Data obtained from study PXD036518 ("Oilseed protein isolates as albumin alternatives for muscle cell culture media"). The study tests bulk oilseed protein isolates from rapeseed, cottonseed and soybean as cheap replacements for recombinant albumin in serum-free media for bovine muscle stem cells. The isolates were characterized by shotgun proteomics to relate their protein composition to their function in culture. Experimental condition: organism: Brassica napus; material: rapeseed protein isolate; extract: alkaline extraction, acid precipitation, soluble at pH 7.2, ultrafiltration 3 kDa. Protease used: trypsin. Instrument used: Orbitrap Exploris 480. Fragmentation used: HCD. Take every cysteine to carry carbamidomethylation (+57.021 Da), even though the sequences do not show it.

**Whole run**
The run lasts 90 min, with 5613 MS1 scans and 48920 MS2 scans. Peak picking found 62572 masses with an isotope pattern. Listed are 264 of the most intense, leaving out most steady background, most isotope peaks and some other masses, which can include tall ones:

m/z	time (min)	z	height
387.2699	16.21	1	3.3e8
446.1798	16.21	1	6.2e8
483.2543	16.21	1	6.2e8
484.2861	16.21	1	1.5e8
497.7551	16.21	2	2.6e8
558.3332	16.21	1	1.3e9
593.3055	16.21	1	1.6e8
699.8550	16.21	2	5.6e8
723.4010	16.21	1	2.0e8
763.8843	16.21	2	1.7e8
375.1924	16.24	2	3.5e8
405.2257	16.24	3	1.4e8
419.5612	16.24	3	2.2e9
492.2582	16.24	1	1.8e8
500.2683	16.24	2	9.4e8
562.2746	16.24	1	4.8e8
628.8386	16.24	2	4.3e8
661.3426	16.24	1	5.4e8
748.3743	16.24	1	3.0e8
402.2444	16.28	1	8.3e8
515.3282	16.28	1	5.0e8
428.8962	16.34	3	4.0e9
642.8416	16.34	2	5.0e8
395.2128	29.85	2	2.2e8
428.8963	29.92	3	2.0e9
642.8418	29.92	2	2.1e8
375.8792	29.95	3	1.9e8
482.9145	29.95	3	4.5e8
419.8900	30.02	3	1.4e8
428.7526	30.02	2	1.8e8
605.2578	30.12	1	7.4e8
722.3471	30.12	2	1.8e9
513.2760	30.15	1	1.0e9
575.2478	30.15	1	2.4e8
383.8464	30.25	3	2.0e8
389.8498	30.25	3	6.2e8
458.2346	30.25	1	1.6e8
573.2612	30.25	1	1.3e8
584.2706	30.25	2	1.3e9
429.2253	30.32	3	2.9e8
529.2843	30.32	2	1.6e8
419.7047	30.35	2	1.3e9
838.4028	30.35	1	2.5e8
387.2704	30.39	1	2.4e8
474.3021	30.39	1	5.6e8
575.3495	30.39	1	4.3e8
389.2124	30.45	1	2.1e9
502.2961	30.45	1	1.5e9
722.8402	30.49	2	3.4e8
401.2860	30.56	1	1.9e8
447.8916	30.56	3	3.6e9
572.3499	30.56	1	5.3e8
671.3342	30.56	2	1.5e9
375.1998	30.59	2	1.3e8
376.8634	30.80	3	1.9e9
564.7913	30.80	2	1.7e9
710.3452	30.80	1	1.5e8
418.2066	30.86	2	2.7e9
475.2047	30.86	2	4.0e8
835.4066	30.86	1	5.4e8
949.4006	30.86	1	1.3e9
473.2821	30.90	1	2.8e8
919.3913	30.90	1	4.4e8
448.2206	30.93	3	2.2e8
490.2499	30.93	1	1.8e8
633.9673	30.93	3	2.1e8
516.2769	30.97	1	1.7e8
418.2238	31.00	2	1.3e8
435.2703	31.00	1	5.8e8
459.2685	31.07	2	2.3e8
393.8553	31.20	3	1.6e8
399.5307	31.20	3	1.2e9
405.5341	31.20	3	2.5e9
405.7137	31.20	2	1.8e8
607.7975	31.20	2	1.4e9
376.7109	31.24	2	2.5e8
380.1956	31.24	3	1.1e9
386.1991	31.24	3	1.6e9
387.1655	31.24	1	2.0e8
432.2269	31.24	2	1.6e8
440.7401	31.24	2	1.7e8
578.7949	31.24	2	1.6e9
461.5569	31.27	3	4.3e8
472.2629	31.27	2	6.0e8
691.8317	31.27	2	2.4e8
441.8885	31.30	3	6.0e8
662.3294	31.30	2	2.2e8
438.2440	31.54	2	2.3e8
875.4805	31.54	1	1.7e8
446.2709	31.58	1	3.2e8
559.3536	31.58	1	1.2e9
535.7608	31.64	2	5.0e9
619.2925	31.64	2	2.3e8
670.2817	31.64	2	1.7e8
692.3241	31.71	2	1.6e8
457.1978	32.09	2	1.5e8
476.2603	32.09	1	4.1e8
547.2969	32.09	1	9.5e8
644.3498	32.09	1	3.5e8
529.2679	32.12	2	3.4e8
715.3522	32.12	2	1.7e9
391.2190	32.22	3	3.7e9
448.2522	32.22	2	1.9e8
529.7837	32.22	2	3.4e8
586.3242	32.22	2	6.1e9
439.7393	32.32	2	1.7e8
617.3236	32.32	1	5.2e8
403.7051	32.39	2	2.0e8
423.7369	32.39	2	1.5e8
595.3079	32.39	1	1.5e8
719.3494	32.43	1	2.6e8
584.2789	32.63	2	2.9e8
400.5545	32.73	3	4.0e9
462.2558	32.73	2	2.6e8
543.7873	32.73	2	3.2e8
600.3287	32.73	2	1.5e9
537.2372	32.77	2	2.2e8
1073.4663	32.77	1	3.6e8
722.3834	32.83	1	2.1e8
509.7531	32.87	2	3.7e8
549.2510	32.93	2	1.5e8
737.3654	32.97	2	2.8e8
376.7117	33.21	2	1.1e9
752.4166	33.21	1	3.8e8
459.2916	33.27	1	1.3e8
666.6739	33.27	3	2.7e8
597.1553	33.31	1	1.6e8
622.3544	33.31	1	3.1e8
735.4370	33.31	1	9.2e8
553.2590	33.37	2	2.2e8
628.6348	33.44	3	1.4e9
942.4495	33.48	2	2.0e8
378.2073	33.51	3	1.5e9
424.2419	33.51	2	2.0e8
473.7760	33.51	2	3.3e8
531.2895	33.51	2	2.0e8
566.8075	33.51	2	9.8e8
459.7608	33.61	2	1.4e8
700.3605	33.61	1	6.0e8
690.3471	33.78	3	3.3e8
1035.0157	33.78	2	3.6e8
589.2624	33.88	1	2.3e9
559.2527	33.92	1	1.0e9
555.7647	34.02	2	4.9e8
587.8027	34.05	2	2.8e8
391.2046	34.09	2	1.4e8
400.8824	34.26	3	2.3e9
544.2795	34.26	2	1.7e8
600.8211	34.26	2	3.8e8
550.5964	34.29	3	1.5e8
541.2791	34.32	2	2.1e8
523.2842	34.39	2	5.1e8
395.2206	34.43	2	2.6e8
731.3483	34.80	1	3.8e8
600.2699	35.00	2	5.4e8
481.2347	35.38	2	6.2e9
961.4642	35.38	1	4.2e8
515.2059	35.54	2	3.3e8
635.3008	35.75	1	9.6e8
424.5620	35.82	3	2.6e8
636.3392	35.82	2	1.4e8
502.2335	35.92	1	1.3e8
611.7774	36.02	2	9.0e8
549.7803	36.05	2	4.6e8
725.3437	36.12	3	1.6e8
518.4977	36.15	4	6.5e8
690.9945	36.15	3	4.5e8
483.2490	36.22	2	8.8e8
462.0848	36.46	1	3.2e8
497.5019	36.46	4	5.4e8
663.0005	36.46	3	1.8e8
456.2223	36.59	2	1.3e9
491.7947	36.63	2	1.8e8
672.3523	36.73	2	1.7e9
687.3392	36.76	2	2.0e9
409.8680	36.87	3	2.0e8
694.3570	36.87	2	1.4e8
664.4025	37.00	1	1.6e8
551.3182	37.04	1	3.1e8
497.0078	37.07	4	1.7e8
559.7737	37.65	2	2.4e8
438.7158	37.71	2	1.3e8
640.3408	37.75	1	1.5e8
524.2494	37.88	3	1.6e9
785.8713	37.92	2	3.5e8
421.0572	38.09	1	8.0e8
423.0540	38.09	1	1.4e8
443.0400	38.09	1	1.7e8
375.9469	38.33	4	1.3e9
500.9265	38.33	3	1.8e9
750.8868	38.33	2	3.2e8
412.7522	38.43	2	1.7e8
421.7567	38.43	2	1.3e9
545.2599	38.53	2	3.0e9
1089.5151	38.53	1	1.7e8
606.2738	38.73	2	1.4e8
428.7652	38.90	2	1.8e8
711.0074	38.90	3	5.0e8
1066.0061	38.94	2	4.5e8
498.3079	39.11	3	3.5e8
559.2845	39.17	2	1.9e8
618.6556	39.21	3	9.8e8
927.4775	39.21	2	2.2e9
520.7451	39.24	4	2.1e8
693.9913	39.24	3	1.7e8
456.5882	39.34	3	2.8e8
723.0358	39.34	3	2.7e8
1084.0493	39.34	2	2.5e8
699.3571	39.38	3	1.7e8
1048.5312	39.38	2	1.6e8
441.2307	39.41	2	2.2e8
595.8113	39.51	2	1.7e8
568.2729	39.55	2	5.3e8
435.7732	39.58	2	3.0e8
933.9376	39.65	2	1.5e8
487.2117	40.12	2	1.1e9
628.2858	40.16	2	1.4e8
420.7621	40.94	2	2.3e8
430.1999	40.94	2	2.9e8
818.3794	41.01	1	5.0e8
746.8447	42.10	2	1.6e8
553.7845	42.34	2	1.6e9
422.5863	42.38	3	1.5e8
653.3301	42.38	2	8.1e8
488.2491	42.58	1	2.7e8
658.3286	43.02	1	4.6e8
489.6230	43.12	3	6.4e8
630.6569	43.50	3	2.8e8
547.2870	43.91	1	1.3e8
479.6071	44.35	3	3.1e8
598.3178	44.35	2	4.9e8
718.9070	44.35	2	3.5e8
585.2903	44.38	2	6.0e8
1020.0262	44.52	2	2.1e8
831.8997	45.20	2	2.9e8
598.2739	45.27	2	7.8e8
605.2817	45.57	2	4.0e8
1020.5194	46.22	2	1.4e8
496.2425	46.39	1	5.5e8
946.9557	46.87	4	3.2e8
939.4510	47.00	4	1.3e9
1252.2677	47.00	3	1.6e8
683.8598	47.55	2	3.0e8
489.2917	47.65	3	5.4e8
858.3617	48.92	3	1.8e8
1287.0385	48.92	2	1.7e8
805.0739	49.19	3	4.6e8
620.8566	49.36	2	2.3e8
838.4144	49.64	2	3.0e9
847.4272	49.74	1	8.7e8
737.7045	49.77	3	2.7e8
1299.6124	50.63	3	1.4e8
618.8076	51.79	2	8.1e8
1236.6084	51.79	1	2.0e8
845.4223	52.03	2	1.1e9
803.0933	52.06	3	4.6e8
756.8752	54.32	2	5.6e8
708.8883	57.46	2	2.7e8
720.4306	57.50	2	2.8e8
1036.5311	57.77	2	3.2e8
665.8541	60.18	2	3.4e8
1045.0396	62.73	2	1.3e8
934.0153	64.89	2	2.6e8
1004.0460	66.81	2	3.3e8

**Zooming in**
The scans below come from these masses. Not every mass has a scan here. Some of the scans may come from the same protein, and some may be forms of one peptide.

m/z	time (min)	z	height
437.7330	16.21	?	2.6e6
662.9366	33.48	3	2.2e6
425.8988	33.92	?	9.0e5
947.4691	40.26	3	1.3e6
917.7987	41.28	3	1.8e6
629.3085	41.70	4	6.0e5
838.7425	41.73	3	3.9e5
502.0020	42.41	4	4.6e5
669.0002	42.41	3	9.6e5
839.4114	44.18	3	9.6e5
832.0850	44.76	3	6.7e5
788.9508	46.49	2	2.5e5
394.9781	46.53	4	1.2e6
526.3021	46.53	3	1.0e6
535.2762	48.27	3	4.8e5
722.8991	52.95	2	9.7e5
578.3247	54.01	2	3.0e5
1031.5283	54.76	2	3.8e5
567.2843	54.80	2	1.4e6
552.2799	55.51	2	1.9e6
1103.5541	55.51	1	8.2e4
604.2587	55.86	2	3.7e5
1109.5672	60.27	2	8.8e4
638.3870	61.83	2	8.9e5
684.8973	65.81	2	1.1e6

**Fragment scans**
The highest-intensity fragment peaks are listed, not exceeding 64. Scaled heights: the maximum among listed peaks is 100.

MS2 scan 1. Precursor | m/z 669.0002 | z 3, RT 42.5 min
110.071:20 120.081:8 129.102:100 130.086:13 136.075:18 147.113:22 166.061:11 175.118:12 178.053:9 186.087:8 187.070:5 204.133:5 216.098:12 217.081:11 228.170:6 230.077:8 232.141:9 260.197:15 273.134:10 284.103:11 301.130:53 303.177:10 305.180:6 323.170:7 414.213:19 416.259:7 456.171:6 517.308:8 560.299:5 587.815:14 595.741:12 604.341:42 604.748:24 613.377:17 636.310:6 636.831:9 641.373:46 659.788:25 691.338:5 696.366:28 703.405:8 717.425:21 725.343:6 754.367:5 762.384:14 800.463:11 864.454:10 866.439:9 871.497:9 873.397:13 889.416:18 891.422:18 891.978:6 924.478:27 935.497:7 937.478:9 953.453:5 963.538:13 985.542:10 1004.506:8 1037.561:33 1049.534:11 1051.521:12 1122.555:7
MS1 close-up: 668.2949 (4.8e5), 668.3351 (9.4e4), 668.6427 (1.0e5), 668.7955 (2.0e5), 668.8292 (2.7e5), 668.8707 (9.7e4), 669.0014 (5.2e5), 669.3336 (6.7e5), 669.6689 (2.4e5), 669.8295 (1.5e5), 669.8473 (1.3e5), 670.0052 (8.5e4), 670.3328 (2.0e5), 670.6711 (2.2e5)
Ions assigned: 129.102 = y1-H2O, 130.086 = y1-NH3, 147.113 = y1, 228.170 = b2, 260.197 = y2, 560.299 = y5, 691.338 = y6, 725.343 = y13++, 762.384 = y7, 873.397 = b8, 889.416 = y16++, 891.422 = y8, 953.453 = y17++, 1004.506 = y9
Candidate peptides:
1. VKDNVDSDKIEAMANDLK (confidence 99%)
From: hypothetical protein (BnaA05g15190D, A0A078I2U5)

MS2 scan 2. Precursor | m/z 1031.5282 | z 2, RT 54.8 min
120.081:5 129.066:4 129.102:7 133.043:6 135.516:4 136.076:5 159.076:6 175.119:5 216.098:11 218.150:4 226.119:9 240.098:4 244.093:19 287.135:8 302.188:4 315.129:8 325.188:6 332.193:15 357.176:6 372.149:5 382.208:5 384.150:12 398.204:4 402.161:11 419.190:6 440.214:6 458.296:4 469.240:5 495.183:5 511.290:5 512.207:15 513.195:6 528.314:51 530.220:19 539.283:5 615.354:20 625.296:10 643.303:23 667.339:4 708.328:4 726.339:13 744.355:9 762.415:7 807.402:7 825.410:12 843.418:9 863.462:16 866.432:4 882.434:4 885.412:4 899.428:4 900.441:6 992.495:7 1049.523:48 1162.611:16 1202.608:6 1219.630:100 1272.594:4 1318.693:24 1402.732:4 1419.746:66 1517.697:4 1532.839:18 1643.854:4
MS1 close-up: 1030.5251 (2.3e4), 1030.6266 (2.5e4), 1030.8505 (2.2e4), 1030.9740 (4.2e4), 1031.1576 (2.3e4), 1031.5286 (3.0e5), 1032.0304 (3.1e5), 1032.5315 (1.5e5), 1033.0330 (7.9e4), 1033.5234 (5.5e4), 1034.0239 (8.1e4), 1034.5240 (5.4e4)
Ions assigned: 120.081 = imm. F, 129.066 = internal AG, 129.102 = y1-H2O, 159.076 = b2, 216.098 = b3, 218.150 = y2, 244.093 = internal DQ, 287.135 = b4, 315.129 = internal ADQ, 332.193 = y3, 357.176 = internal DQI, 372.149 = internal GADQ, 382.208 = internal PVNA, 384.150 = b5-H2O, 398.204 = internal SPVN, 402.161 = b5, 511.290 = y5-NH3, 512.207 = b6-H2O, 513.195 = b6-NH3, 528.314 = y5, 530.220 = b6, 625.296 = b7-H2O, 643.303 = b7, 726.339 = b8-H2O, 744.355 = b8, 762.415 = y7, 825.410 = b9-H2O, 843.418 = b9, 863.462 = y8, 882.434 = b10-H2O, 900.441 = b10, 992.495 = y9, 1049.523 = y10, 1162.611 = y11, 1202.608 = y12-NH3, 1219.630 = y12, 1318.693 = y13, 1402.732 = y14-NH3, 1419.746 = y14, 1532.839 = y15, 1643.854 = y16-NH3
Candidate peptides:
1. SAGADQITVGLGETFSPVNAK (confidence 99%)
From: hypothetical protein (BnaA05g15190D, A0A078I2U5)

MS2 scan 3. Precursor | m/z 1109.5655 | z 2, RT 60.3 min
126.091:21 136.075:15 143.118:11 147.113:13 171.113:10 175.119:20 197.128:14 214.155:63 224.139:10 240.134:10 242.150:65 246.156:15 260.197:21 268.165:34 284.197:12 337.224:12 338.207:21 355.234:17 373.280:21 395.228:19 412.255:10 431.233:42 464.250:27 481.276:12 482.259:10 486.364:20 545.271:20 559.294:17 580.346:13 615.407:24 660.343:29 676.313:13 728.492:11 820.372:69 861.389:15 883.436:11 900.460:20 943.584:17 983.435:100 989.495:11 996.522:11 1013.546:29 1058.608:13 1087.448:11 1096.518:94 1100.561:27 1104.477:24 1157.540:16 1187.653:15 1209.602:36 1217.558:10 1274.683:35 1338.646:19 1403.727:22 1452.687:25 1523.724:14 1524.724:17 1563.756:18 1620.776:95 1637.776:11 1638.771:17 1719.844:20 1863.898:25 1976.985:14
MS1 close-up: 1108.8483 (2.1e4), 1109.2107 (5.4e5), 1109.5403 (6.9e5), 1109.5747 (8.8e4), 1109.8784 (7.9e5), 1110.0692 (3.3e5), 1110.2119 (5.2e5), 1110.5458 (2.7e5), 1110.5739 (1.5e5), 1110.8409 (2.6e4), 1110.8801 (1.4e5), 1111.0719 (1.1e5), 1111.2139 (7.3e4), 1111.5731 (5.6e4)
Ions assigned: 143.118 = internal LG-CO, 147.113 = y1, 171.113 = internal LG, 214.155 = a2, 224.139 = b2-H2O, 242.150 = b2, 260.197 = y2, 284.197 = internal ILG, 337.224 = b3-H2O, 338.207 = b3-NH3, 355.234 = b3, 373.280 = y3, 395.228 = b4-NH3, 412.255 = b4, 481.276 = b5-H2O, 482.259 = b5-NH3, 486.364 = y4, 580.346 = b6-H2O, 615.407 = y5, 728.492 = y6, 943.584 = y8, 1058.608 = y9, 1100.561 = p-H2O++, 1187.653 = y10, 1274.683 = y11, 1403.727 = y12, 1563.756 = y13, 1620.776 = y14, 1719.844 = y15, 1863.898 = y17, 1976.985 = y18
Candidate peptides:
1. QILGSVGCESEDSQIELLLK (confidence 99%)
From: hypothetical protein (DARMORV10_A07P18340.1, A0A816YQJ6)

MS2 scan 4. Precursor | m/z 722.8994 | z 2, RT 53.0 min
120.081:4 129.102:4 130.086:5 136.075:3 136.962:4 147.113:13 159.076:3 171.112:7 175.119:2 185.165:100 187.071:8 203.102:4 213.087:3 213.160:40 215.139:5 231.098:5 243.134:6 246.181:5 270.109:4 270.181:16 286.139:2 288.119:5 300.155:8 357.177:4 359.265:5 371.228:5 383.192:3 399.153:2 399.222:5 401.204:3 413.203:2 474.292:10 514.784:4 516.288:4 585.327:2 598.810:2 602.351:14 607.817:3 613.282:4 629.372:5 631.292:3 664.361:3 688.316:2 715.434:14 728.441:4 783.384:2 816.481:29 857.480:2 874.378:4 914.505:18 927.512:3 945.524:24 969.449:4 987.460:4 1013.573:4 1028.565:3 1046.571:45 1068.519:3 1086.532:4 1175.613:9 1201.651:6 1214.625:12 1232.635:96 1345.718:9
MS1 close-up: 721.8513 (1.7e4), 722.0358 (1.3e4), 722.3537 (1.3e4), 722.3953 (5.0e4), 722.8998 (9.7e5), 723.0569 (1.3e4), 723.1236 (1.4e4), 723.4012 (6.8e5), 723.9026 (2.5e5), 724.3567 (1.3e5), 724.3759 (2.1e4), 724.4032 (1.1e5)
Ions assigned: 129.102 = y1-H2O, 130.086 = y1-NH3, 147.113 = y1, 159.076 = internal GE-CO, 171.112 = internal LG, 185.165 = a2, 187.071 = internal GE, 203.102 = internal ET-CO, 213.087 = internal ET-H2O, 213.160 = b2, 215.139 = internal TL, 231.098 = internal ET, 246.181 = y2, 270.109 = internal GET-H2O, 270.181 = b3, 288.119 = internal GET, 300.155 = internal LGE, 357.177 = internal LQD, 359.265 = y3, 371.228 = a4, 399.222 = b4, 401.204 = internal LGET, 474.292 = y4, 514.784 = y9-H2O++, 585.327 = y5-NH3, 602.351 = y5, 607.817 = y11-H2O++, 664.361 = y12-H2O++, 715.434 = y6, 816.481 = y7, 927.512 = y8-H2O, 945.524 = y8, 1028.565 = y9-H2O, 1046.571 = y9, 1068.519 = b10-H2O, 1086.532 = b10, 1175.613 = y10, 1214.625 = y11-H2O, 1232.635 = y11, 1345.718 = y12
Candidate peptides:
1. VLGETETLQDLVK (confidence 99%)
From: hypothetical protein (BnaA05g15190D, A0A078I2U5)
Apparently also in the isolation window: IESTVGEVLGNIGR [z=2] - 175.119 = y1, 243.134 = b2, 516.288 = y5, 629.372 = y6, 728.441 = y7, 857.480 = y8, 914.505 = y9, 1013.573 = y10, 1201.651 = y12

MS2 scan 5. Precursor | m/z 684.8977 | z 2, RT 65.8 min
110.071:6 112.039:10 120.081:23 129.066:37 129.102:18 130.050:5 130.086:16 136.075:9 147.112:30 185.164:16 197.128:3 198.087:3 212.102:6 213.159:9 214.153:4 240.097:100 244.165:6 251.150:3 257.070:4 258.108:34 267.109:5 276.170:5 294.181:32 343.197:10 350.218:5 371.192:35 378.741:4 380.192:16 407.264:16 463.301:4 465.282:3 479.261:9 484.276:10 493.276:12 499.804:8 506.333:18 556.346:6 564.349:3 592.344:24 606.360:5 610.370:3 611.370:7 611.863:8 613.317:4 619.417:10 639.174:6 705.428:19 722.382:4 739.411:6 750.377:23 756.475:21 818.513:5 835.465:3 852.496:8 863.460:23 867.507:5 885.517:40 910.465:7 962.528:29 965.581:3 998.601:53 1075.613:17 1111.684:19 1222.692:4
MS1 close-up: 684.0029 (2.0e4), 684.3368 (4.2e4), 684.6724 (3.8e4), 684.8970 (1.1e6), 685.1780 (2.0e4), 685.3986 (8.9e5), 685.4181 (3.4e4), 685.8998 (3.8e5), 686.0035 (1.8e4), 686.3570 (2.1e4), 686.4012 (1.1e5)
Ions assigned: 110.071 = imm. H, 120.081 = imm. F, 129.102 = y1-H2O, 130.050 = b1, 130.086 = y1-NH3, 147.112 = y1, 185.164 = internal IV-CO, 213.159 = internal IV, 240.097 = b2-H2O, 251.150 = internal HI, 258.108 = b2, 267.109 = internal EH, 276.170 = y2-H2O, 294.181 = y2, 343.197 = a3, 350.218 = internal HIV, 371.192 = b3, 378.741 = y6++, 380.192 = internal IEH, 407.264 = y3, 463.301 = internal HIVL, 479.261 = internal EHIV, 484.276 = b4, 493.276 = internal IIEH, 499.804 = y8++, 506.333 = y4, 556.346 = y9++, 611.370 = y10-H2O++, 611.863 = y10-NH3++, 613.317 = b5, 619.417 = y5, 722.382 = a6, 750.377 = b6, 756.475 = y6, 835.465 = a7, 863.460 = b7, 867.507 = y7-H2O, 885.517 = y7, 962.528 = b8, 998.601 = y8, 1075.613 = b9, 1111.684 = y9, 1222.692 = b10
Candidate peptides:
1. [Acetyl]-SQIIEHIVLFK (confidence 99%)
From: hypothetical protein (BnaA05g15190D, A0A078I2U5)

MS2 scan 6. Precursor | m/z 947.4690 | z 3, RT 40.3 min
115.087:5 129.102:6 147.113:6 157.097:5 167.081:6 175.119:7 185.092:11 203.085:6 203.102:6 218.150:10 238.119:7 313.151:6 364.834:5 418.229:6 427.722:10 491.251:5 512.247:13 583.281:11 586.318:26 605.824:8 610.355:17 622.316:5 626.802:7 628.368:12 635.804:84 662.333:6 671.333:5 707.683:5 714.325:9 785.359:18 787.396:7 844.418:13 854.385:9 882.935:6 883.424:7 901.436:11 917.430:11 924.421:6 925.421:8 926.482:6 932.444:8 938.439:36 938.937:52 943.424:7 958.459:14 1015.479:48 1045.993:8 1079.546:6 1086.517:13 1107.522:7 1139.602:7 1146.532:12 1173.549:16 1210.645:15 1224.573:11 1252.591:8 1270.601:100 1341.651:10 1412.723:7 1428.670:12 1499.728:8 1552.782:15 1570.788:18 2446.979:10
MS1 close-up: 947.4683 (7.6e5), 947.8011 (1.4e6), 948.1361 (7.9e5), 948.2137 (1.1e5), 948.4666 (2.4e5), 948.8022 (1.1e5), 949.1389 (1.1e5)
Ions assigned: 129.102 = y1-H2O, 147.113 = y1, 157.097 = internal GV, 167.081 = internal PS-H2O, 185.092 = internal PS, 203.085 = internal AM, 218.150 = y2, 313.151 = internal PSAG, 418.229 = y4, 586.318 = y6, 605.824 = b14++, 610.355 = b6-H2O, 626.802 = y16-H2O++, 628.368 = b6, 635.804 = y16++, 662.333 = b15-H2O++, 787.396 = y9, 844.418 = y10, 883.424 = y11-H2O, 901.436 = y11, 958.459 = y12, 1015.479 = y13, 1086.517 = y14, 1139.602 = b13, 1173.549 = y15, 1210.645 = b14, 1252.591 = y16-H2O, 1270.601 = y16, 1412.723 = b16, 1428.670 = y18, 1552.782 = b18-H2O, 1570.788 = b18
Candidate peptides:
1. EKLASVPSGGGGVAMASAPSAGGGGGGSPAAEAK (confidence 99%)
From: a variant or close relative of hypothetical protein (DARMORV10_A07P18340.1, A0A816YQJ6)

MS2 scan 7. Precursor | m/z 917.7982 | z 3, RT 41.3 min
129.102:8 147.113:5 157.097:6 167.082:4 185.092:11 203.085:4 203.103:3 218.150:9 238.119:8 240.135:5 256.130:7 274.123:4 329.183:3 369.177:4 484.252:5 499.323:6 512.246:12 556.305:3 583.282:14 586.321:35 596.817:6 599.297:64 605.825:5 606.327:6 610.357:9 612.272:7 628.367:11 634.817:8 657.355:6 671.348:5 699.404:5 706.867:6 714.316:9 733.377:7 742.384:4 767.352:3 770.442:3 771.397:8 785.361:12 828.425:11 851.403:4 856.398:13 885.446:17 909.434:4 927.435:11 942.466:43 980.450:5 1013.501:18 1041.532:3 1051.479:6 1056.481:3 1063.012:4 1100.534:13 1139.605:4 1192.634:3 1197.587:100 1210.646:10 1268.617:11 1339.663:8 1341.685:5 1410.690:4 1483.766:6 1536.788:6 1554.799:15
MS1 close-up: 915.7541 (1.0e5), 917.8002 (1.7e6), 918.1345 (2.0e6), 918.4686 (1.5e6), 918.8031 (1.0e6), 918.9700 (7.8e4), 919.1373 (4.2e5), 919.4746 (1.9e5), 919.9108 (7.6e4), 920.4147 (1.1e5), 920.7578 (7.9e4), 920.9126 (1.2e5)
Ions assigned: 129.102 = y1-H2O, 147.113 = y1, 157.097 = internal GV, 167.082 = internal PS-H2O, 185.092 = internal PS, 203.085 = internal AM, 218.150 = y2, 238.119 = internal APS-H2O, 240.135 = b2-H2O, 256.130 = internal APS, 274.123 = internal AMA, 329.183 = y7++, 369.177 = internal PAAE, 586.321 = y6, 596.817 = b14-H2O++, 599.297 = y15++, 605.825 = b14++, 606.327 = b14++ 13C, 610.357 = b6-H2O, 628.367 = b6, 634.817 = y16++, 657.355 = y7, 671.348 = b15++, 706.867 = b16++, 733.377 = b17-H2O++, 742.384 = b17++, 771.397 = y9, 828.425 = y10, 885.446 = y11, 942.466 = y12, 1013.501 = y13, 1100.534 = y14, 1139.605 = b13, 1192.634 = b14-H2O, 1197.587 = y15, 1210.646 = b14, 1268.617 = y16, 1339.663 = y17, 1341.685 = b15, 1410.690 = y18, 1483.766 = b17, 1536.788 = b18-H2O, 1554.799 = b18
Candidate peptides:
1. EKLASVPSGGGGVAMAAAPSAGGGGGAPAAEAK (confidence 99%)
From: hypothetical protein (DARMORV10_A07P18340.1, A0A816YQJ6)

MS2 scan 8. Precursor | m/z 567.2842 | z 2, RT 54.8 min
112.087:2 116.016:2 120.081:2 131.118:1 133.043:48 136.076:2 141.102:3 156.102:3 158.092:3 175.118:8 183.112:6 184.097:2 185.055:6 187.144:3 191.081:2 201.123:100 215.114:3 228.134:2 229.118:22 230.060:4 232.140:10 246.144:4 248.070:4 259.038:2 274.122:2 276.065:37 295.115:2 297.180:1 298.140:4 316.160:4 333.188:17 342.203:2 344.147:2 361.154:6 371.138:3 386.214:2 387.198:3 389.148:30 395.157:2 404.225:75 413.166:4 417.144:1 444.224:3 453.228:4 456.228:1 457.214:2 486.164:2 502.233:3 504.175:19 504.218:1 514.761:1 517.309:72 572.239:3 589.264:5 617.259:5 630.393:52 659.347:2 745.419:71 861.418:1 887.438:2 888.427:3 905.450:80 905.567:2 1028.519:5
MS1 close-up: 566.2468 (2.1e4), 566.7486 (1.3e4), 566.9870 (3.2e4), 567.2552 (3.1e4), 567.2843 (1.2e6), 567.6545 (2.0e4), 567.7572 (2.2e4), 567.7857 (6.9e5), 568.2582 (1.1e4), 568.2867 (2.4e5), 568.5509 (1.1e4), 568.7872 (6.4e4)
Ions assigned: 112.087 = imm. R-NH3, 133.043 = imm. C(cam), 158.092 = y1-NH3, 175.118 = y1, 201.123 = a2, 215.114 = y2-NH3, 229.118 = b2, 232.140 = y2, 248.070 = internal CD-CO, 274.122 = internal LC, 276.065 = internal CD, 316.160 = y3-NH3, 333.188 = y3, 342.203 = internal DLI, 361.154 = a3, 371.138 = b3-H2O, 386.214 = y4-H2O, 387.198 = y4-NH3, 389.148 = b3, 404.225 = y4, 444.224 = y8-H2O++, 453.228 = y8++, 486.164 = b4-H2O, 502.233 = internal LCDL, 504.175 = b4, 517.309 = y5, 589.264 = a5, 617.259 = b5, 630.393 = y6, 745.419 = y7, 887.438 = y8-H2O, 888.427 = y8-NH3, 905.450 = y8
Candidate peptides:
1. DLCDLIATGR (confidence 99%)
From: a variant or close relative of hypothetical protein (DARMORV10_A07P18340.1, A0A816YQJ6)

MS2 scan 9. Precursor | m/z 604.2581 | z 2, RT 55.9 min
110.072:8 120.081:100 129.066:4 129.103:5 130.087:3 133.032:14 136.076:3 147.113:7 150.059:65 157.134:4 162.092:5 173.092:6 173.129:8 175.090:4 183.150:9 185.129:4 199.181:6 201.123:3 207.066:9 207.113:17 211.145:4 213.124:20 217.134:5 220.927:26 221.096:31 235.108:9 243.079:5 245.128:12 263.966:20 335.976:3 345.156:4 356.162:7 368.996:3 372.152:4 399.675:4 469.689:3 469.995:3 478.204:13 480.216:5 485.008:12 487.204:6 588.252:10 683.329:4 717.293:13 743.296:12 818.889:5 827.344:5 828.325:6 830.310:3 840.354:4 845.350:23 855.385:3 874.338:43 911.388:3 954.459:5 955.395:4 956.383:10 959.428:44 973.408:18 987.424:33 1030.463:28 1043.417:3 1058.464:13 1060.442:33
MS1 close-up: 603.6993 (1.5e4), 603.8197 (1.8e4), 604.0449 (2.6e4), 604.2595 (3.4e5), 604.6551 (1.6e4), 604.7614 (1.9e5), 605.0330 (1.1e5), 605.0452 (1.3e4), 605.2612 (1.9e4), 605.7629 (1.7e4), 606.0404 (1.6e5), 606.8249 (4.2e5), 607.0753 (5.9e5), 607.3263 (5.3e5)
Ions assigned: -
Candidate peptides: not identified

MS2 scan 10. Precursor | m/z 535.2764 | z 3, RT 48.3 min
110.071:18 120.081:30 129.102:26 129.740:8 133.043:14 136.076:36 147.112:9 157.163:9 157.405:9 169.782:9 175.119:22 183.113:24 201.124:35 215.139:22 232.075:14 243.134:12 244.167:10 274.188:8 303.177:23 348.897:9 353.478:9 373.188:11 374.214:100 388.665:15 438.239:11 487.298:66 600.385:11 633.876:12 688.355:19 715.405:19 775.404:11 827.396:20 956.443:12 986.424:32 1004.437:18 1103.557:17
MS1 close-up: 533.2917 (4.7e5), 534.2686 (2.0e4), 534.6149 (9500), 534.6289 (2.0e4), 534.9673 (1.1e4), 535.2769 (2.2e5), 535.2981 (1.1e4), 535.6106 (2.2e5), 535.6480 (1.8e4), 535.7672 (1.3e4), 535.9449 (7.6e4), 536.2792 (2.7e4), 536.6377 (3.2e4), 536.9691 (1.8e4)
Ions assigned: 133.043 = imm. C(cam), 175.119 = y1, 201.124 = a2, 303.177 = y3, 374.214 = y4, 487.298 = y5, 600.385 = y6, 688.355 = y13++, 715.405 = y7, 986.424 = b9-H2O, 1004.437 = b9, 1103.557 = y10
Candidate peptides:
1. EVSGKDLCDLIAAGR (confidence 99%)
From: hypothetical protein (DARMORV10_A07P18340.1, A0A816YQJ6)

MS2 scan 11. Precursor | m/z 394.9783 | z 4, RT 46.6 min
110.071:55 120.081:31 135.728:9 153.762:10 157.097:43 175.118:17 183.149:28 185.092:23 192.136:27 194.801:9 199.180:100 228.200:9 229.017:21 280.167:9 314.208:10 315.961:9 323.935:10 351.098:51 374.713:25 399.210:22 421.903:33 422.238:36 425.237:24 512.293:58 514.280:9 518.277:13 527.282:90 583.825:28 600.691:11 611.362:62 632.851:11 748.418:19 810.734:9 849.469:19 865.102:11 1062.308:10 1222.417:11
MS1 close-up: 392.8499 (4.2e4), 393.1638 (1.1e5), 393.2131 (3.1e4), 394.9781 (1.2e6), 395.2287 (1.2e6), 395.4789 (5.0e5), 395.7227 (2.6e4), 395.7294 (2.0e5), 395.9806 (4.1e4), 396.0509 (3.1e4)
Ions assigned: 110.071 = imm. H, 120.081 = imm. F, 157.097 = internal SP-CO, 175.118 = y1, 185.092 = internal SP, 199.180 = a2, 314.208 = b3, 374.713 = y6++, 399.210 = y3, 421.903 = y11+++, 422.238 = y11+++ 13C, 425.237 = y7++, 512.293 = y4, 518.277 = y9-H2O++, 527.282 = y9++, 583.825 = y10++, 611.362 = y5, 748.418 = y6, 849.469 = y7
Candidate peptides:
1. LISPLGFTHVLHSR (confidence 99%)
From: hypothetical protein (BnaA05g15190D, A0A078I2U5)

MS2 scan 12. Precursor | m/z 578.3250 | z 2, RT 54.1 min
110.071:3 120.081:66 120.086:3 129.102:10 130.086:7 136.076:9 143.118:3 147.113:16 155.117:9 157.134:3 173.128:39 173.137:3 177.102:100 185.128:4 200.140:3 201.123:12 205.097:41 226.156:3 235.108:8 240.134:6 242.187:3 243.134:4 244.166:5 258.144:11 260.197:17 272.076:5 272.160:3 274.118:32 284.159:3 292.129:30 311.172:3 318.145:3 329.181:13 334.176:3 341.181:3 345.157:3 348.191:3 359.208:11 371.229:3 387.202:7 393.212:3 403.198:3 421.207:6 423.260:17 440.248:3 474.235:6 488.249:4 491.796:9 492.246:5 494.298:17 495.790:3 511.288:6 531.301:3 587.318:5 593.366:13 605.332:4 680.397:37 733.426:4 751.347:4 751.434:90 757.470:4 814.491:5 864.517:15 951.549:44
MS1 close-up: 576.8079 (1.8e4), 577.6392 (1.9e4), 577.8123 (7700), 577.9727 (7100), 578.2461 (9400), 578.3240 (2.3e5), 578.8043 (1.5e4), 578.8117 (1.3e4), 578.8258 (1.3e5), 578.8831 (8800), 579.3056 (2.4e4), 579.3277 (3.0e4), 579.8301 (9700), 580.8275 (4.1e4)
Ions assigned: 120.081 = imm. F, 129.102 = y1-H2O, 130.086 = y1-NH3, 136.076 = imm. Y, 147.113 = y1, 157.134 = internal IA-CO, 173.128 = internal SI-CO, 177.102 = a2, 185.128 = internal IA, 201.123 = internal SI, 205.097 = b2, 235.108 = internal FS, 240.134 = internal ASV-H2O, 242.187 = y2-H2O, 258.144 = internal ASV, 260.197 = y2, 272.160 = internal SIA, 274.118 = b3-H2O, 292.129 = b3, 329.181 = internal ASVA, 334.176 = internal VAY, 348.191 = internal FSI, 371.229 = internal IASV, 387.202 = b4-H2O, 421.207 = internal SVAY, 423.260 = y3, 494.298 = y4, 593.366 = y5, 680.397 = y6, 733.426 = y7-H2O, 751.434 = y7, 864.517 = y8, 951.549 = y9
Candidate peptides:
1. GFSIASVAYLK (confidence 99%)
From: hypothetical protein (BnaA05g15190D, A0A078I2U5)

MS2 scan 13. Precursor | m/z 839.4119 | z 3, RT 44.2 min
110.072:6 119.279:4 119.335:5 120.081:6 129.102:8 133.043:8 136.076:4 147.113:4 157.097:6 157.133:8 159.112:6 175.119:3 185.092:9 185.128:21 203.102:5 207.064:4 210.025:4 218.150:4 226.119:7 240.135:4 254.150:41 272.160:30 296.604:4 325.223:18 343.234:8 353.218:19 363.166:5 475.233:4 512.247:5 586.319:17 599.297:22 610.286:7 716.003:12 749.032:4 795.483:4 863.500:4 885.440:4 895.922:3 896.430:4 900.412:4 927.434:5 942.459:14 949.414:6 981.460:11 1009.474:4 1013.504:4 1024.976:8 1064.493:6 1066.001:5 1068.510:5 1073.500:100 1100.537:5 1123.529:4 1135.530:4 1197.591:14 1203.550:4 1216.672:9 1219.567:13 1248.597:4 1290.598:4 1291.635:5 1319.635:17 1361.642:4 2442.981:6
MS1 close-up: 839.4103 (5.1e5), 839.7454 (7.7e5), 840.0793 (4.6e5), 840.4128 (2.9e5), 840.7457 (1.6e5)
Ions assigned: -
Candidate peptides: no peptide assigned

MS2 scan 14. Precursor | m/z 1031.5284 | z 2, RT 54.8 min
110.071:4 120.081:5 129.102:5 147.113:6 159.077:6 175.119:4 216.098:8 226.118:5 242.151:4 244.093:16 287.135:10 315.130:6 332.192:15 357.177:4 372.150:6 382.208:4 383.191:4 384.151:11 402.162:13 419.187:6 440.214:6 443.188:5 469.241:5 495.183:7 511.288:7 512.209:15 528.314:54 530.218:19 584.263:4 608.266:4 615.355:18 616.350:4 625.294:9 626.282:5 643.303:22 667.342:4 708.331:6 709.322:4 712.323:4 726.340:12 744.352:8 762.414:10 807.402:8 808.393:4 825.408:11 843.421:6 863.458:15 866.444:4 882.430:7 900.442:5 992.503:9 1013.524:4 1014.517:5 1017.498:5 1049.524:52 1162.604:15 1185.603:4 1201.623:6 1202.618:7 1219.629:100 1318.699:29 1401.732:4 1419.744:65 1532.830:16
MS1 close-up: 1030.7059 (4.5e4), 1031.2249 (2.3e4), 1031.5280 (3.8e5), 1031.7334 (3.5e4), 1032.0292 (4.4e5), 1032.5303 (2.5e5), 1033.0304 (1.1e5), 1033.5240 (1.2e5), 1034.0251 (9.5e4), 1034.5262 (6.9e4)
The same precursor as scan 2 and at about the same time. Shared peaks include scan 2's y8, y9, y10, y11, y12, y13, y14 and y15.
Ions assigned: 120.081 = imm. F, 129.102 = y1-H2O, 147.113 = y1, 159.077 = b2, 216.098 = b3, 242.151 = internal QI, 244.093 = internal DQ, 287.135 = b4, 315.130 = internal ADQ, 332.192 = y3, 357.177 = internal DQI, 372.150 = internal GADQ, 382.208 = internal PVNA, 384.151 = b5-H2O, 402.162 = b5, 511.288 = y5-NH3, 512.209 = b6-H2O, 528.314 = y5, 530.218 = b6, 625.294 = b7-H2O, 626.282 = b7-NH3, 643.303 = b7, 726.340 = b8-H2O, 744.352 = b8, 762.414 = y7, 825.408 = b9-H2O, 843.421 = b9, 863.458 = y8, 882.430 = b10-H2O, 900.442 = b10, 992.503 = y9, 1013.524 = b11, 1049.524 = y10, 1162.604 = y11, 1201.623 = y12-H2O, 1202.618 = y12-H2O 13C, 1219.629 = y12, 1318.699 = y13, 1401.732 = y14-H2O, 1419.744 = y14, 1532.830 = y15
Candidate peptides:
1. SAGADQITVGLGETFSPVNAK (confidence 99%)
From: hypothetical protein (BnaA05g15190D, A0A078I2U5)

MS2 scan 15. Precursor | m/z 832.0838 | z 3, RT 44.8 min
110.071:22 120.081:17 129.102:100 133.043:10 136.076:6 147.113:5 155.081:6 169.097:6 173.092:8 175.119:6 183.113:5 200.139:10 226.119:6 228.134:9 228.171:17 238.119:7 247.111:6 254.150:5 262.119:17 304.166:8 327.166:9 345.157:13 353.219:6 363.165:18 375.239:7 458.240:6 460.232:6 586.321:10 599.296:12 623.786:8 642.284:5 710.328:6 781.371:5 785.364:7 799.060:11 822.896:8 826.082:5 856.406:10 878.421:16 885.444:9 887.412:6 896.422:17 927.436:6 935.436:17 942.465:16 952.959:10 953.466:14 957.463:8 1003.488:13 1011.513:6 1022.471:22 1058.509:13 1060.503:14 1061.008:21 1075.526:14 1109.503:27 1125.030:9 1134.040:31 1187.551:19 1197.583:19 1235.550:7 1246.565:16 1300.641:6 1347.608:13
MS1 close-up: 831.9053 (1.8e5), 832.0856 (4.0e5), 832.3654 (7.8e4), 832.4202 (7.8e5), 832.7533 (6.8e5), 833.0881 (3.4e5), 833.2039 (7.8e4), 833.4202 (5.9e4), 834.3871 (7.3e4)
Against scan 7, this peptide measures about 257.14 Da lighter. Recurring here: that scan's y1, y6, y11, y12, y15 and y15++.
Ions assigned: 129.102 = y1-H2O, 147.113 = y1, 200.139 = y2-H2O, 254.150 = b3-H2O, 353.219 = b4-H2O, 586.321 = y6, 599.296 = y15++, 826.082 = p-H2O+++, 885.444 = y11, 942.465 = y12, 1197.583 = y15
Candidate peptides:
1. LASVPSGGGGVAMAAAPSAGGGGGAPAAEAK (confidence 60%)
2. other (confidence 40%)
From: hypothetical protein (DARMORV10_A07P18340.1, A0A816YQJ6), if the peptide is right

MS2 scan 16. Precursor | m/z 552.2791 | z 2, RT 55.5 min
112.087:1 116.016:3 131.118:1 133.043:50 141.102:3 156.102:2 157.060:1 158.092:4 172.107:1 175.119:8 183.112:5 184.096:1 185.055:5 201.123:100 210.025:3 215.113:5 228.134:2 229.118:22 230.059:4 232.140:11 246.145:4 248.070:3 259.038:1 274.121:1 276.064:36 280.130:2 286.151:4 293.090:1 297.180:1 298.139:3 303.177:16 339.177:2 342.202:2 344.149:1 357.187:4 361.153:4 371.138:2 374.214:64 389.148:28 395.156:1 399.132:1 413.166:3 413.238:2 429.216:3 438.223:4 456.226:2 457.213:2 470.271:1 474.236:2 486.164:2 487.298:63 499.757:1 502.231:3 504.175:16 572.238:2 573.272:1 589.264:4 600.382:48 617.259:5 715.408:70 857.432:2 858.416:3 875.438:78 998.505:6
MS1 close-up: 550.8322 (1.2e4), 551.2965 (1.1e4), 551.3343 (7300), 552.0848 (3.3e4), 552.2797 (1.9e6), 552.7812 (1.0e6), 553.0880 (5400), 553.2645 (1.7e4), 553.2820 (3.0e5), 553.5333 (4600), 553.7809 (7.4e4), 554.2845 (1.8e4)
Compared with scan 10, this peptide measures about 500.26 Da lighter. The peaks in common include that scan's y1, y3, y4, y5, y6 and y7. Shifted by that mass, divided by the ion's charge: that scan's b9 to 504.175 (b4 here), y13++ to 438.223 (y8++ here).
Ions assigned: 112.087 = imm. R-NH3, 133.043 = imm. C(cam), 158.092 = y1-NH3, 175.119 = y1, 201.123 = a2, 215.113 = y2-NH3, 229.118 = b2, 232.140 = y2, 248.070 = internal CD-CO, 274.121 = internal LC, 276.064 = internal CD, 286.151 = y3-NH3, 303.177 = y3, 342.202 = internal DLI, 357.187 = y4-NH3, 361.153 = a3, 371.138 = b3-H2O, 374.214 = y4, 389.148 = b3, 413.238 = internal DLIA, 429.216 = y8-H2O++, 438.223 = y8++, 470.271 = y5-NH3, 486.164 = b4-H2O, 487.298 = y5, 502.231 = internal LCDL, 504.175 = b4, 589.264 = a5, 600.382 = y6, 617.259 = b5, 715.408 = y7, 857.432 = y8-H2O, 858.416 = y8-NH3, 875.438 = y8
Candidate peptides:
1. DLCDLIAAGR (confidence 99%)
From: hypothetical protein (DARMORV10_A07P18340.1, A0A816YQJ6)

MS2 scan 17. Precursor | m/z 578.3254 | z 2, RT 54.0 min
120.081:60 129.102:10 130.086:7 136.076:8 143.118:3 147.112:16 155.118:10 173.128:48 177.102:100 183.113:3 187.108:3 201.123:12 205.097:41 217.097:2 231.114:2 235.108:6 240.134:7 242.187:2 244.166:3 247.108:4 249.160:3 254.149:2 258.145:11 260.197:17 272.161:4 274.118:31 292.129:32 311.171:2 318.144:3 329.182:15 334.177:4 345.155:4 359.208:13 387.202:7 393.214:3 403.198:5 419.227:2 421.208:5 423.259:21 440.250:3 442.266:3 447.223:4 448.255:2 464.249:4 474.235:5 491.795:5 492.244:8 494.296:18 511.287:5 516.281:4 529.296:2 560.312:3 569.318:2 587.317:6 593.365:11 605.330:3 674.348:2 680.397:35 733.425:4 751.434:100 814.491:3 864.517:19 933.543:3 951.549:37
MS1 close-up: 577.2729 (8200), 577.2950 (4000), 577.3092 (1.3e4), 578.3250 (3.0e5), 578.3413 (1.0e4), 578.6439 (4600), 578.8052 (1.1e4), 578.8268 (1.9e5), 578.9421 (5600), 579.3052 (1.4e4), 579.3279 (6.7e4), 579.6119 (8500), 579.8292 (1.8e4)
The same precursor as scan 12 and at about the same time. The peaks in common include scan 12's y2, y3, y4, y5, y6, y7, y8 and y9.
Ions assigned: 120.081 = imm. F, 129.102 = y1-H2O, 130.086 = y1-NH3, 136.076 = imm. Y, 147.112 = y1, 173.128 = internal SI-CO, 177.102 = a2, 183.113 = internal SI-H2O, 187.108 = internal SV, 201.123 = internal SI, 205.097 = b2, 217.097 = internal FS-H2O, 235.108 = internal FS, 240.134 = internal ASV-H2O, 242.187 = y2-H2O, 254.149 = internal SIA-H2O, 258.145 = internal ASV, 260.197 = y2, 272.161 = internal SIA, 274.118 = b3-H2O, 292.129 = b3, 329.182 = internal ASVA, 334.177 = internal VAY, 387.202 = b4-H2O, 419.227 = internal FSIA, 421.208 = internal SVAY, 423.259 = y3, 494.296 = y4, 569.318 = p-H2O++, 593.365 = y5, 680.397 = y6, 733.425 = y7-H2O, 751.434 = y7, 864.517 = y8, 933.543 = y9-H2O, 951.549 = y9
Candidate peptides:
1. GFSIASVAYLK (confidence 99%)
From: hypothetical protein (BnaA05g15190D, A0A078I2U5)

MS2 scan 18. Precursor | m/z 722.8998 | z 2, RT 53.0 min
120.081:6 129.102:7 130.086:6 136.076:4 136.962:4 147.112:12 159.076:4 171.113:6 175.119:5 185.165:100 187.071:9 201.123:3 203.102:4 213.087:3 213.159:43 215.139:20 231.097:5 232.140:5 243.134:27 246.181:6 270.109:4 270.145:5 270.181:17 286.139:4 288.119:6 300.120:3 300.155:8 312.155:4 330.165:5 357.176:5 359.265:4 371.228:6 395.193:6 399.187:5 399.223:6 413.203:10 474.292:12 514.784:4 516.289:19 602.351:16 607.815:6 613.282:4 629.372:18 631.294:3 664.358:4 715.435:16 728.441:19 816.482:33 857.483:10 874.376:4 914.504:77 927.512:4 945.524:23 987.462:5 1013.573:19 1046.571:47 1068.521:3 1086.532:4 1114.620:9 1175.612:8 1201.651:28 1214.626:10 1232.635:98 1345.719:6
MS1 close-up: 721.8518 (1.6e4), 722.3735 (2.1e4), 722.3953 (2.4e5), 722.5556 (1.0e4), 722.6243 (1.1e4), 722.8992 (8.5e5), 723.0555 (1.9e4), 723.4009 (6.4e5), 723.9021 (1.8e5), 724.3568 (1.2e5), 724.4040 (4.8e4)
Same precursor as scan 4 and at about the same time. Recurring here: scan 4's y5, y6, y7, y8, y9, y10, y11 and y12.
Ions assigned: 129.102 = y1-H2O, 130.086 = y1-NH3, 147.112 = y1, 159.076 = internal GE-CO, 171.113 = internal LG, 185.165 = a2, 187.071 = internal GE, 203.102 = internal ET-CO, 213.087 = internal ET-H2O, 213.159 = b2, 215.139 = internal TL, 231.097 = internal ET, 246.181 = y2, 270.109 = internal GET-H2O, 270.181 = b3, 288.119 = internal GET, 300.155 = internal LGE, 357.176 = internal LQD, 359.265 = y3, 371.228 = a4, 399.223 = b4, 474.292 = y4, 514.784 = y9-H2O++, 602.351 = y5, 607.815 = y11-H2O++, 664.358 = y12-H2O++, 715.435 = y6, 816.482 = y7, 927.512 = y8-H2O, 945.524 = y8, 1046.571 = y9, 1068.521 = b10-H2O, 1086.532 = b10, 1175.612 = y10, 1214.626 = y11-H2O, 1232.635 = y11, 1345.719 = y12
Candidate peptides:
1. VLGETETLQDLVK (confidence 99%)
From: hypothetical protein (BnaA05g15190D, A0A078I2U5)
Apparently also in the isolation window: IESTVGEVLGNIGR [z=2] - 175.119 = y1, 232.140 = y2, 243.134 = b2, 330.165 = b3, 516.289 = y5, 629.372 = y6, 728.441 = y7, 857.483 = y8, 914.504 = y9, 1013.573 = y10, 1114.620 = y11, 1201.651 = y12

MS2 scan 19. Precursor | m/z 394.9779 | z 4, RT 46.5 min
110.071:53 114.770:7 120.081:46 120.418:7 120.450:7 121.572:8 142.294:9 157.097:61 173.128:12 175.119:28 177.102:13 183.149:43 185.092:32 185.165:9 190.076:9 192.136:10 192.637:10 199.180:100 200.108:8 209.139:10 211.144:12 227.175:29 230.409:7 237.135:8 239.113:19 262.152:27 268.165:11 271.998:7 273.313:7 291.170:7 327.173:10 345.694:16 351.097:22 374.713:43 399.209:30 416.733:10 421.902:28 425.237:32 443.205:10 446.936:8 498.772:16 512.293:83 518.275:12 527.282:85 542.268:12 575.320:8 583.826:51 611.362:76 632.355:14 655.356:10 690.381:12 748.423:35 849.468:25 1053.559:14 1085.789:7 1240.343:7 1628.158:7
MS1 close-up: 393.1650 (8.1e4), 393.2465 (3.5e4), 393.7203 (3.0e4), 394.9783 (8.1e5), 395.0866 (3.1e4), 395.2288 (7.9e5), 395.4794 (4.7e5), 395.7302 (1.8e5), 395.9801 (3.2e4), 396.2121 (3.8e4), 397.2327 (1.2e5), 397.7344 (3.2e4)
The same precursor as scan 11 and at about the same time. Recurring here: scan 11's y5, y6, y6++, y7, y7++, y9++, y10++ and y11+++.
Ions assigned: 110.071 = imm. H, 120.081 = imm. F, 157.097 = internal SP-CO, 175.119 = y1, 183.149 = internal PL-CO, 185.092 = internal SP, 199.180 = a2, 200.108 = y3++, 209.139 = internal HV-CO, 211.144 = internal PL, 227.175 = b2, 237.135 = internal HV, 239.113 = internal TH, 262.152 = y2, 268.165 = internal PLG, 374.713 = y6++, 399.209 = y3, 421.902 = y11+++, 425.237 = y7++, 443.205 = internal GFTH, 498.772 = y8++, 512.293 = y4, 518.275 = y9-H2O++, 527.282 = y9++, 583.826 = y10++, 611.362 = y5, 632.355 = y11++, 748.423 = y6, 849.468 = y7, 1053.559 = y9
Candidate peptides:
1. LISPLGFTHVLHSR (confidence 99%)
From: hypothetical protein (BnaA05g15190D, A0A078I2U5)

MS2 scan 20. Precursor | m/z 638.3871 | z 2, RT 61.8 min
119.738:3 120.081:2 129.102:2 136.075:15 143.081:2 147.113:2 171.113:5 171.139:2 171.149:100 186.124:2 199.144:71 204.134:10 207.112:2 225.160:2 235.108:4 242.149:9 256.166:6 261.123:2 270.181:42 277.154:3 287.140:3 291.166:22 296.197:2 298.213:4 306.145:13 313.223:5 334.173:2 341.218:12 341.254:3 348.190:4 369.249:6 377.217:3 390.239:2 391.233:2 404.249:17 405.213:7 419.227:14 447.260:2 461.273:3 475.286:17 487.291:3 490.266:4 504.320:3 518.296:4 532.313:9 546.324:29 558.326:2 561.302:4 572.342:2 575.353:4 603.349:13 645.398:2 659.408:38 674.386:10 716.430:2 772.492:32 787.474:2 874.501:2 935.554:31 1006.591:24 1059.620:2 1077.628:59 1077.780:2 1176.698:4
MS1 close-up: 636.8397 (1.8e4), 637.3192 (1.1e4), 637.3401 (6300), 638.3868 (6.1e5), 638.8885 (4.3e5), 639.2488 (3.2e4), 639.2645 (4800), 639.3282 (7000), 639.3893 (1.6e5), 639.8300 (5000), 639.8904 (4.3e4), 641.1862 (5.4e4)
Ions assigned: 129.102 = y1-H2O, 136.075 = imm. Y, 143.081 = internal AA, 147.113 = y1, 171.113 = internal VA, 171.149 = a2, 186.124 = y2-H2O, 199.144 = b2, 204.134 = y2, 207.112 = internal AY-CO, 235.108 = internal AY, 242.149 = internal VAA, 256.166 = internal LAA, 270.181 = b3, 277.154 = internal YL, 291.166 = y3, 298.213 = internal LLA, 306.145 = internal AAY, 313.223 = a4, 341.218 = b4, 348.190 = internal AYL, 369.249 = internal LLAA, 390.239 = internal YLL, 404.249 = y4, 405.213 = internal VAAY, 419.227 = internal AAYL, 461.273 = internal AYLL, 475.286 = y5, 546.324 = y6, 659.408 = y7, 772.492 = y8, 935.554 = y9, 1006.591 = y10, 1059.620 = y11-H2O, 1077.628 = y11, 1176.698 = y12
Candidate peptides:
1. VVAAYLLAALSGK (confidence 99%)
From: hypothetical protein (DARMORV10_A07P18340.1, A0A816YQJ6)

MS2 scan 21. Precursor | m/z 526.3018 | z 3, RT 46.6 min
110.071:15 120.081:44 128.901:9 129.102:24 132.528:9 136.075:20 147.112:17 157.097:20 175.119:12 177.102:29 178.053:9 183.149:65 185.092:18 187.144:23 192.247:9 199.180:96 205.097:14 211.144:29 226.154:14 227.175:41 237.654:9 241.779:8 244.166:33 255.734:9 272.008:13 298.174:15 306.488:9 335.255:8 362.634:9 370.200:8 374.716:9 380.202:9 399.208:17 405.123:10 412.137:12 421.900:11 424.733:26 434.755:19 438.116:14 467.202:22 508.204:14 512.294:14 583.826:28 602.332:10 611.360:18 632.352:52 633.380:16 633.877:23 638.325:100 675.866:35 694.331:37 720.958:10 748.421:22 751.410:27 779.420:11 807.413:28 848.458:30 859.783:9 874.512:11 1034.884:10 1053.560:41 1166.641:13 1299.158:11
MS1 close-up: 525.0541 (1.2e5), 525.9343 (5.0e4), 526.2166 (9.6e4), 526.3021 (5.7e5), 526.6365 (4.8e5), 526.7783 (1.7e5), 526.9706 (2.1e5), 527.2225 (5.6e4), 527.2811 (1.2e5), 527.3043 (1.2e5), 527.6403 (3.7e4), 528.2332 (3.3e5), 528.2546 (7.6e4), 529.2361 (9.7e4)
The same neutral mass as scan 11, at another charge and at about the same time. The peaks in common include that scan's y1, y3, y4, y5, y6, y6++ and y10++.
Ions assigned: 110.071 = imm. H, 120.081 = imm. F, 175.119 = y1, 199.180 = a2, 227.175 = b2, 298.174 = internal ISP, 374.716 = y6++, 399.208 = y3, 512.294 = y4, 583.826 = y10++, 611.360 = y5, 632.352 = y11++, 675.866 = y12++, 748.421 = y6, 1053.560 = y9, 1166.641 = y10
Candidate peptides:
1. LISPLGFTHVLHSR (confidence 99%)
From: hypothetical protein (BnaA05g15190D, A0A078I2U5)

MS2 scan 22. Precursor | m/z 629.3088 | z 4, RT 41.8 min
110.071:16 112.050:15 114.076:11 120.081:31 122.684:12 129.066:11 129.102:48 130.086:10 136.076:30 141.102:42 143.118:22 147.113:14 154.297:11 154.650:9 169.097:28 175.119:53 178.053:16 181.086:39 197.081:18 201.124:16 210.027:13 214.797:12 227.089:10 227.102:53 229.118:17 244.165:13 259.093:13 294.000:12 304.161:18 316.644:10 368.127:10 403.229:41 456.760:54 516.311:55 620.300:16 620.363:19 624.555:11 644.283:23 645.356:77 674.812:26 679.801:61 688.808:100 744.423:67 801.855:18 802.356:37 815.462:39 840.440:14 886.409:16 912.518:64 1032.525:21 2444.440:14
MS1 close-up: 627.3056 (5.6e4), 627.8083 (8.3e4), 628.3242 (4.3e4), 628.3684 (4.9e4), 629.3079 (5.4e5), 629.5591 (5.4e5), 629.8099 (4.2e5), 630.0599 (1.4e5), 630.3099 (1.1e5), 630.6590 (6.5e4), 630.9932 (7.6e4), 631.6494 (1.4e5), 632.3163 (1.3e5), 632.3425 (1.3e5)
Ions assigned: 110.071 = imm. H, 141.102 = internal AP-CO, 169.097 = internal AP, 175.119 = y1, 201.124 = internal VT, 227.102 = internal PE, 229.118 = internal VE, 259.093 = internal EE, 304.161 = y2, 403.229 = y3, 456.760 = y8++, 516.311 = y4, 644.283 = b11-H2O++, 645.356 = y5, 679.801 = b12-H2O++, 688.808 = b12++, 744.423 = y6, 801.855 = b14++, 815.462 = y7, 912.518 = y8
Candidate peptides:
1. [Acetyl]-AEEHKHDESVTAPEPAVEIVER (confidence 90%)
From: Reticulon-like protein (HID58_041572, A0ABQ8BB80)

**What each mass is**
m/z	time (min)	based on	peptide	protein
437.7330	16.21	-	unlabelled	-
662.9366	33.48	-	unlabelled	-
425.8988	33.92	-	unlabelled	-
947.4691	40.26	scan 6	EKLASVPSGGGGVAMASAPSAGGGGGGSPAAEAK	a variant or close relative of hypothetical protein (A0A816YQJ6)
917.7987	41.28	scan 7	EKLASVPSGGGGVAMAAAPSAGGGGGAPAAEAK	hypothetical protein (A0A816YQJ6)
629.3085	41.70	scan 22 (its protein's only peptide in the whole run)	[Acetyl]-AEEHKHDESVTAPEPAVEIVER	Reticulon-like protein (A0ABQ8BB80) (rests on one peptide)
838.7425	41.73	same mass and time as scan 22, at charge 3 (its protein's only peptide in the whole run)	[Acetyl]-AEEHKHDESVTAPEPAVEIVER	Reticulon-like protein (A0ABQ8BB80) (rests on one peptide)
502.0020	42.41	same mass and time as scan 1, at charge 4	VKDNVDSDKIEAMANDLK	hypothetical protein (A0A078I2U5)
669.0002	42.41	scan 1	VKDNVDSDKIEAMANDLK	hypothetical protein (A0A078I2U5)
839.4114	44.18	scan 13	unlabelled	-
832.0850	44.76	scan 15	LASVPSGGGGVAMAAAPSAGGGGGAPAAEAK (uncertain)	hypothetical protein (A0A816YQJ6), if the peptide is right
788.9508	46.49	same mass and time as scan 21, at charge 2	LISPLGFTHVLHSR	hypothetical protein (A0A078I2U5)
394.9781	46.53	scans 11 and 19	LISPLGFTHVLHSR	hypothetical protein (A0A078I2U5)
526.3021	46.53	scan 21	LISPLGFTHVLHSR	hypothetical protein (A0A078I2U5)
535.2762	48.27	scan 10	EVSGKDLCDLIAAGR	hypothetical protein (A0A816YQJ6)
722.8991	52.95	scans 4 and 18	VLGETETLQDLVK	hypothetical protein (A0A078I2U5)
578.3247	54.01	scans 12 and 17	GFSIASVAYLK	hypothetical protein (A0A078I2U5)
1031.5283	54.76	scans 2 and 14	SAGADQITVGLGETFSPVNAK	hypothetical protein (A0A078I2U5)
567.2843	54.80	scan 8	DLCDLIATGR	a variant or close relative of hypothetical protein (A0A816YQJ6)
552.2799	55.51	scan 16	DLCDLIAAGR	hypothetical protein (A0A816YQJ6)
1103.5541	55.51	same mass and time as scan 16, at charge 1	DLCDLIAAGR	hypothetical protein (A0A816YQJ6)
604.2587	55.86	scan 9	unlabelled	-
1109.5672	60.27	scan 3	QILGSVGCESEDSQIELLLK	hypothetical protein (A0A816YQJ6)
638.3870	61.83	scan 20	VVAAYLLAALSGK	hypothetical protein (A0A816YQJ6)
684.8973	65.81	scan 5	[Acetyl]-SQIIEHIVLFK	hypothetical protein (A0A078I2U5)

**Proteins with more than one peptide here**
- Scans 1, 2, 4, 5, 11, 12, 14, 17, 18, 19 and 21: 6 peptides of hypothetical protein (BnaA05g15190D, A0A078I2U5). These scans cover residues 2-30, 49-62 and 141-185 of its 206 residues.
- Scans 3, 6, 7, 8, 10, 16 and 20: 7 peptides of hypothetical protein (DARMORV10_A07P18340.1, A0A816YQJ6) or of its close relatives. Scan 15 may belong here too.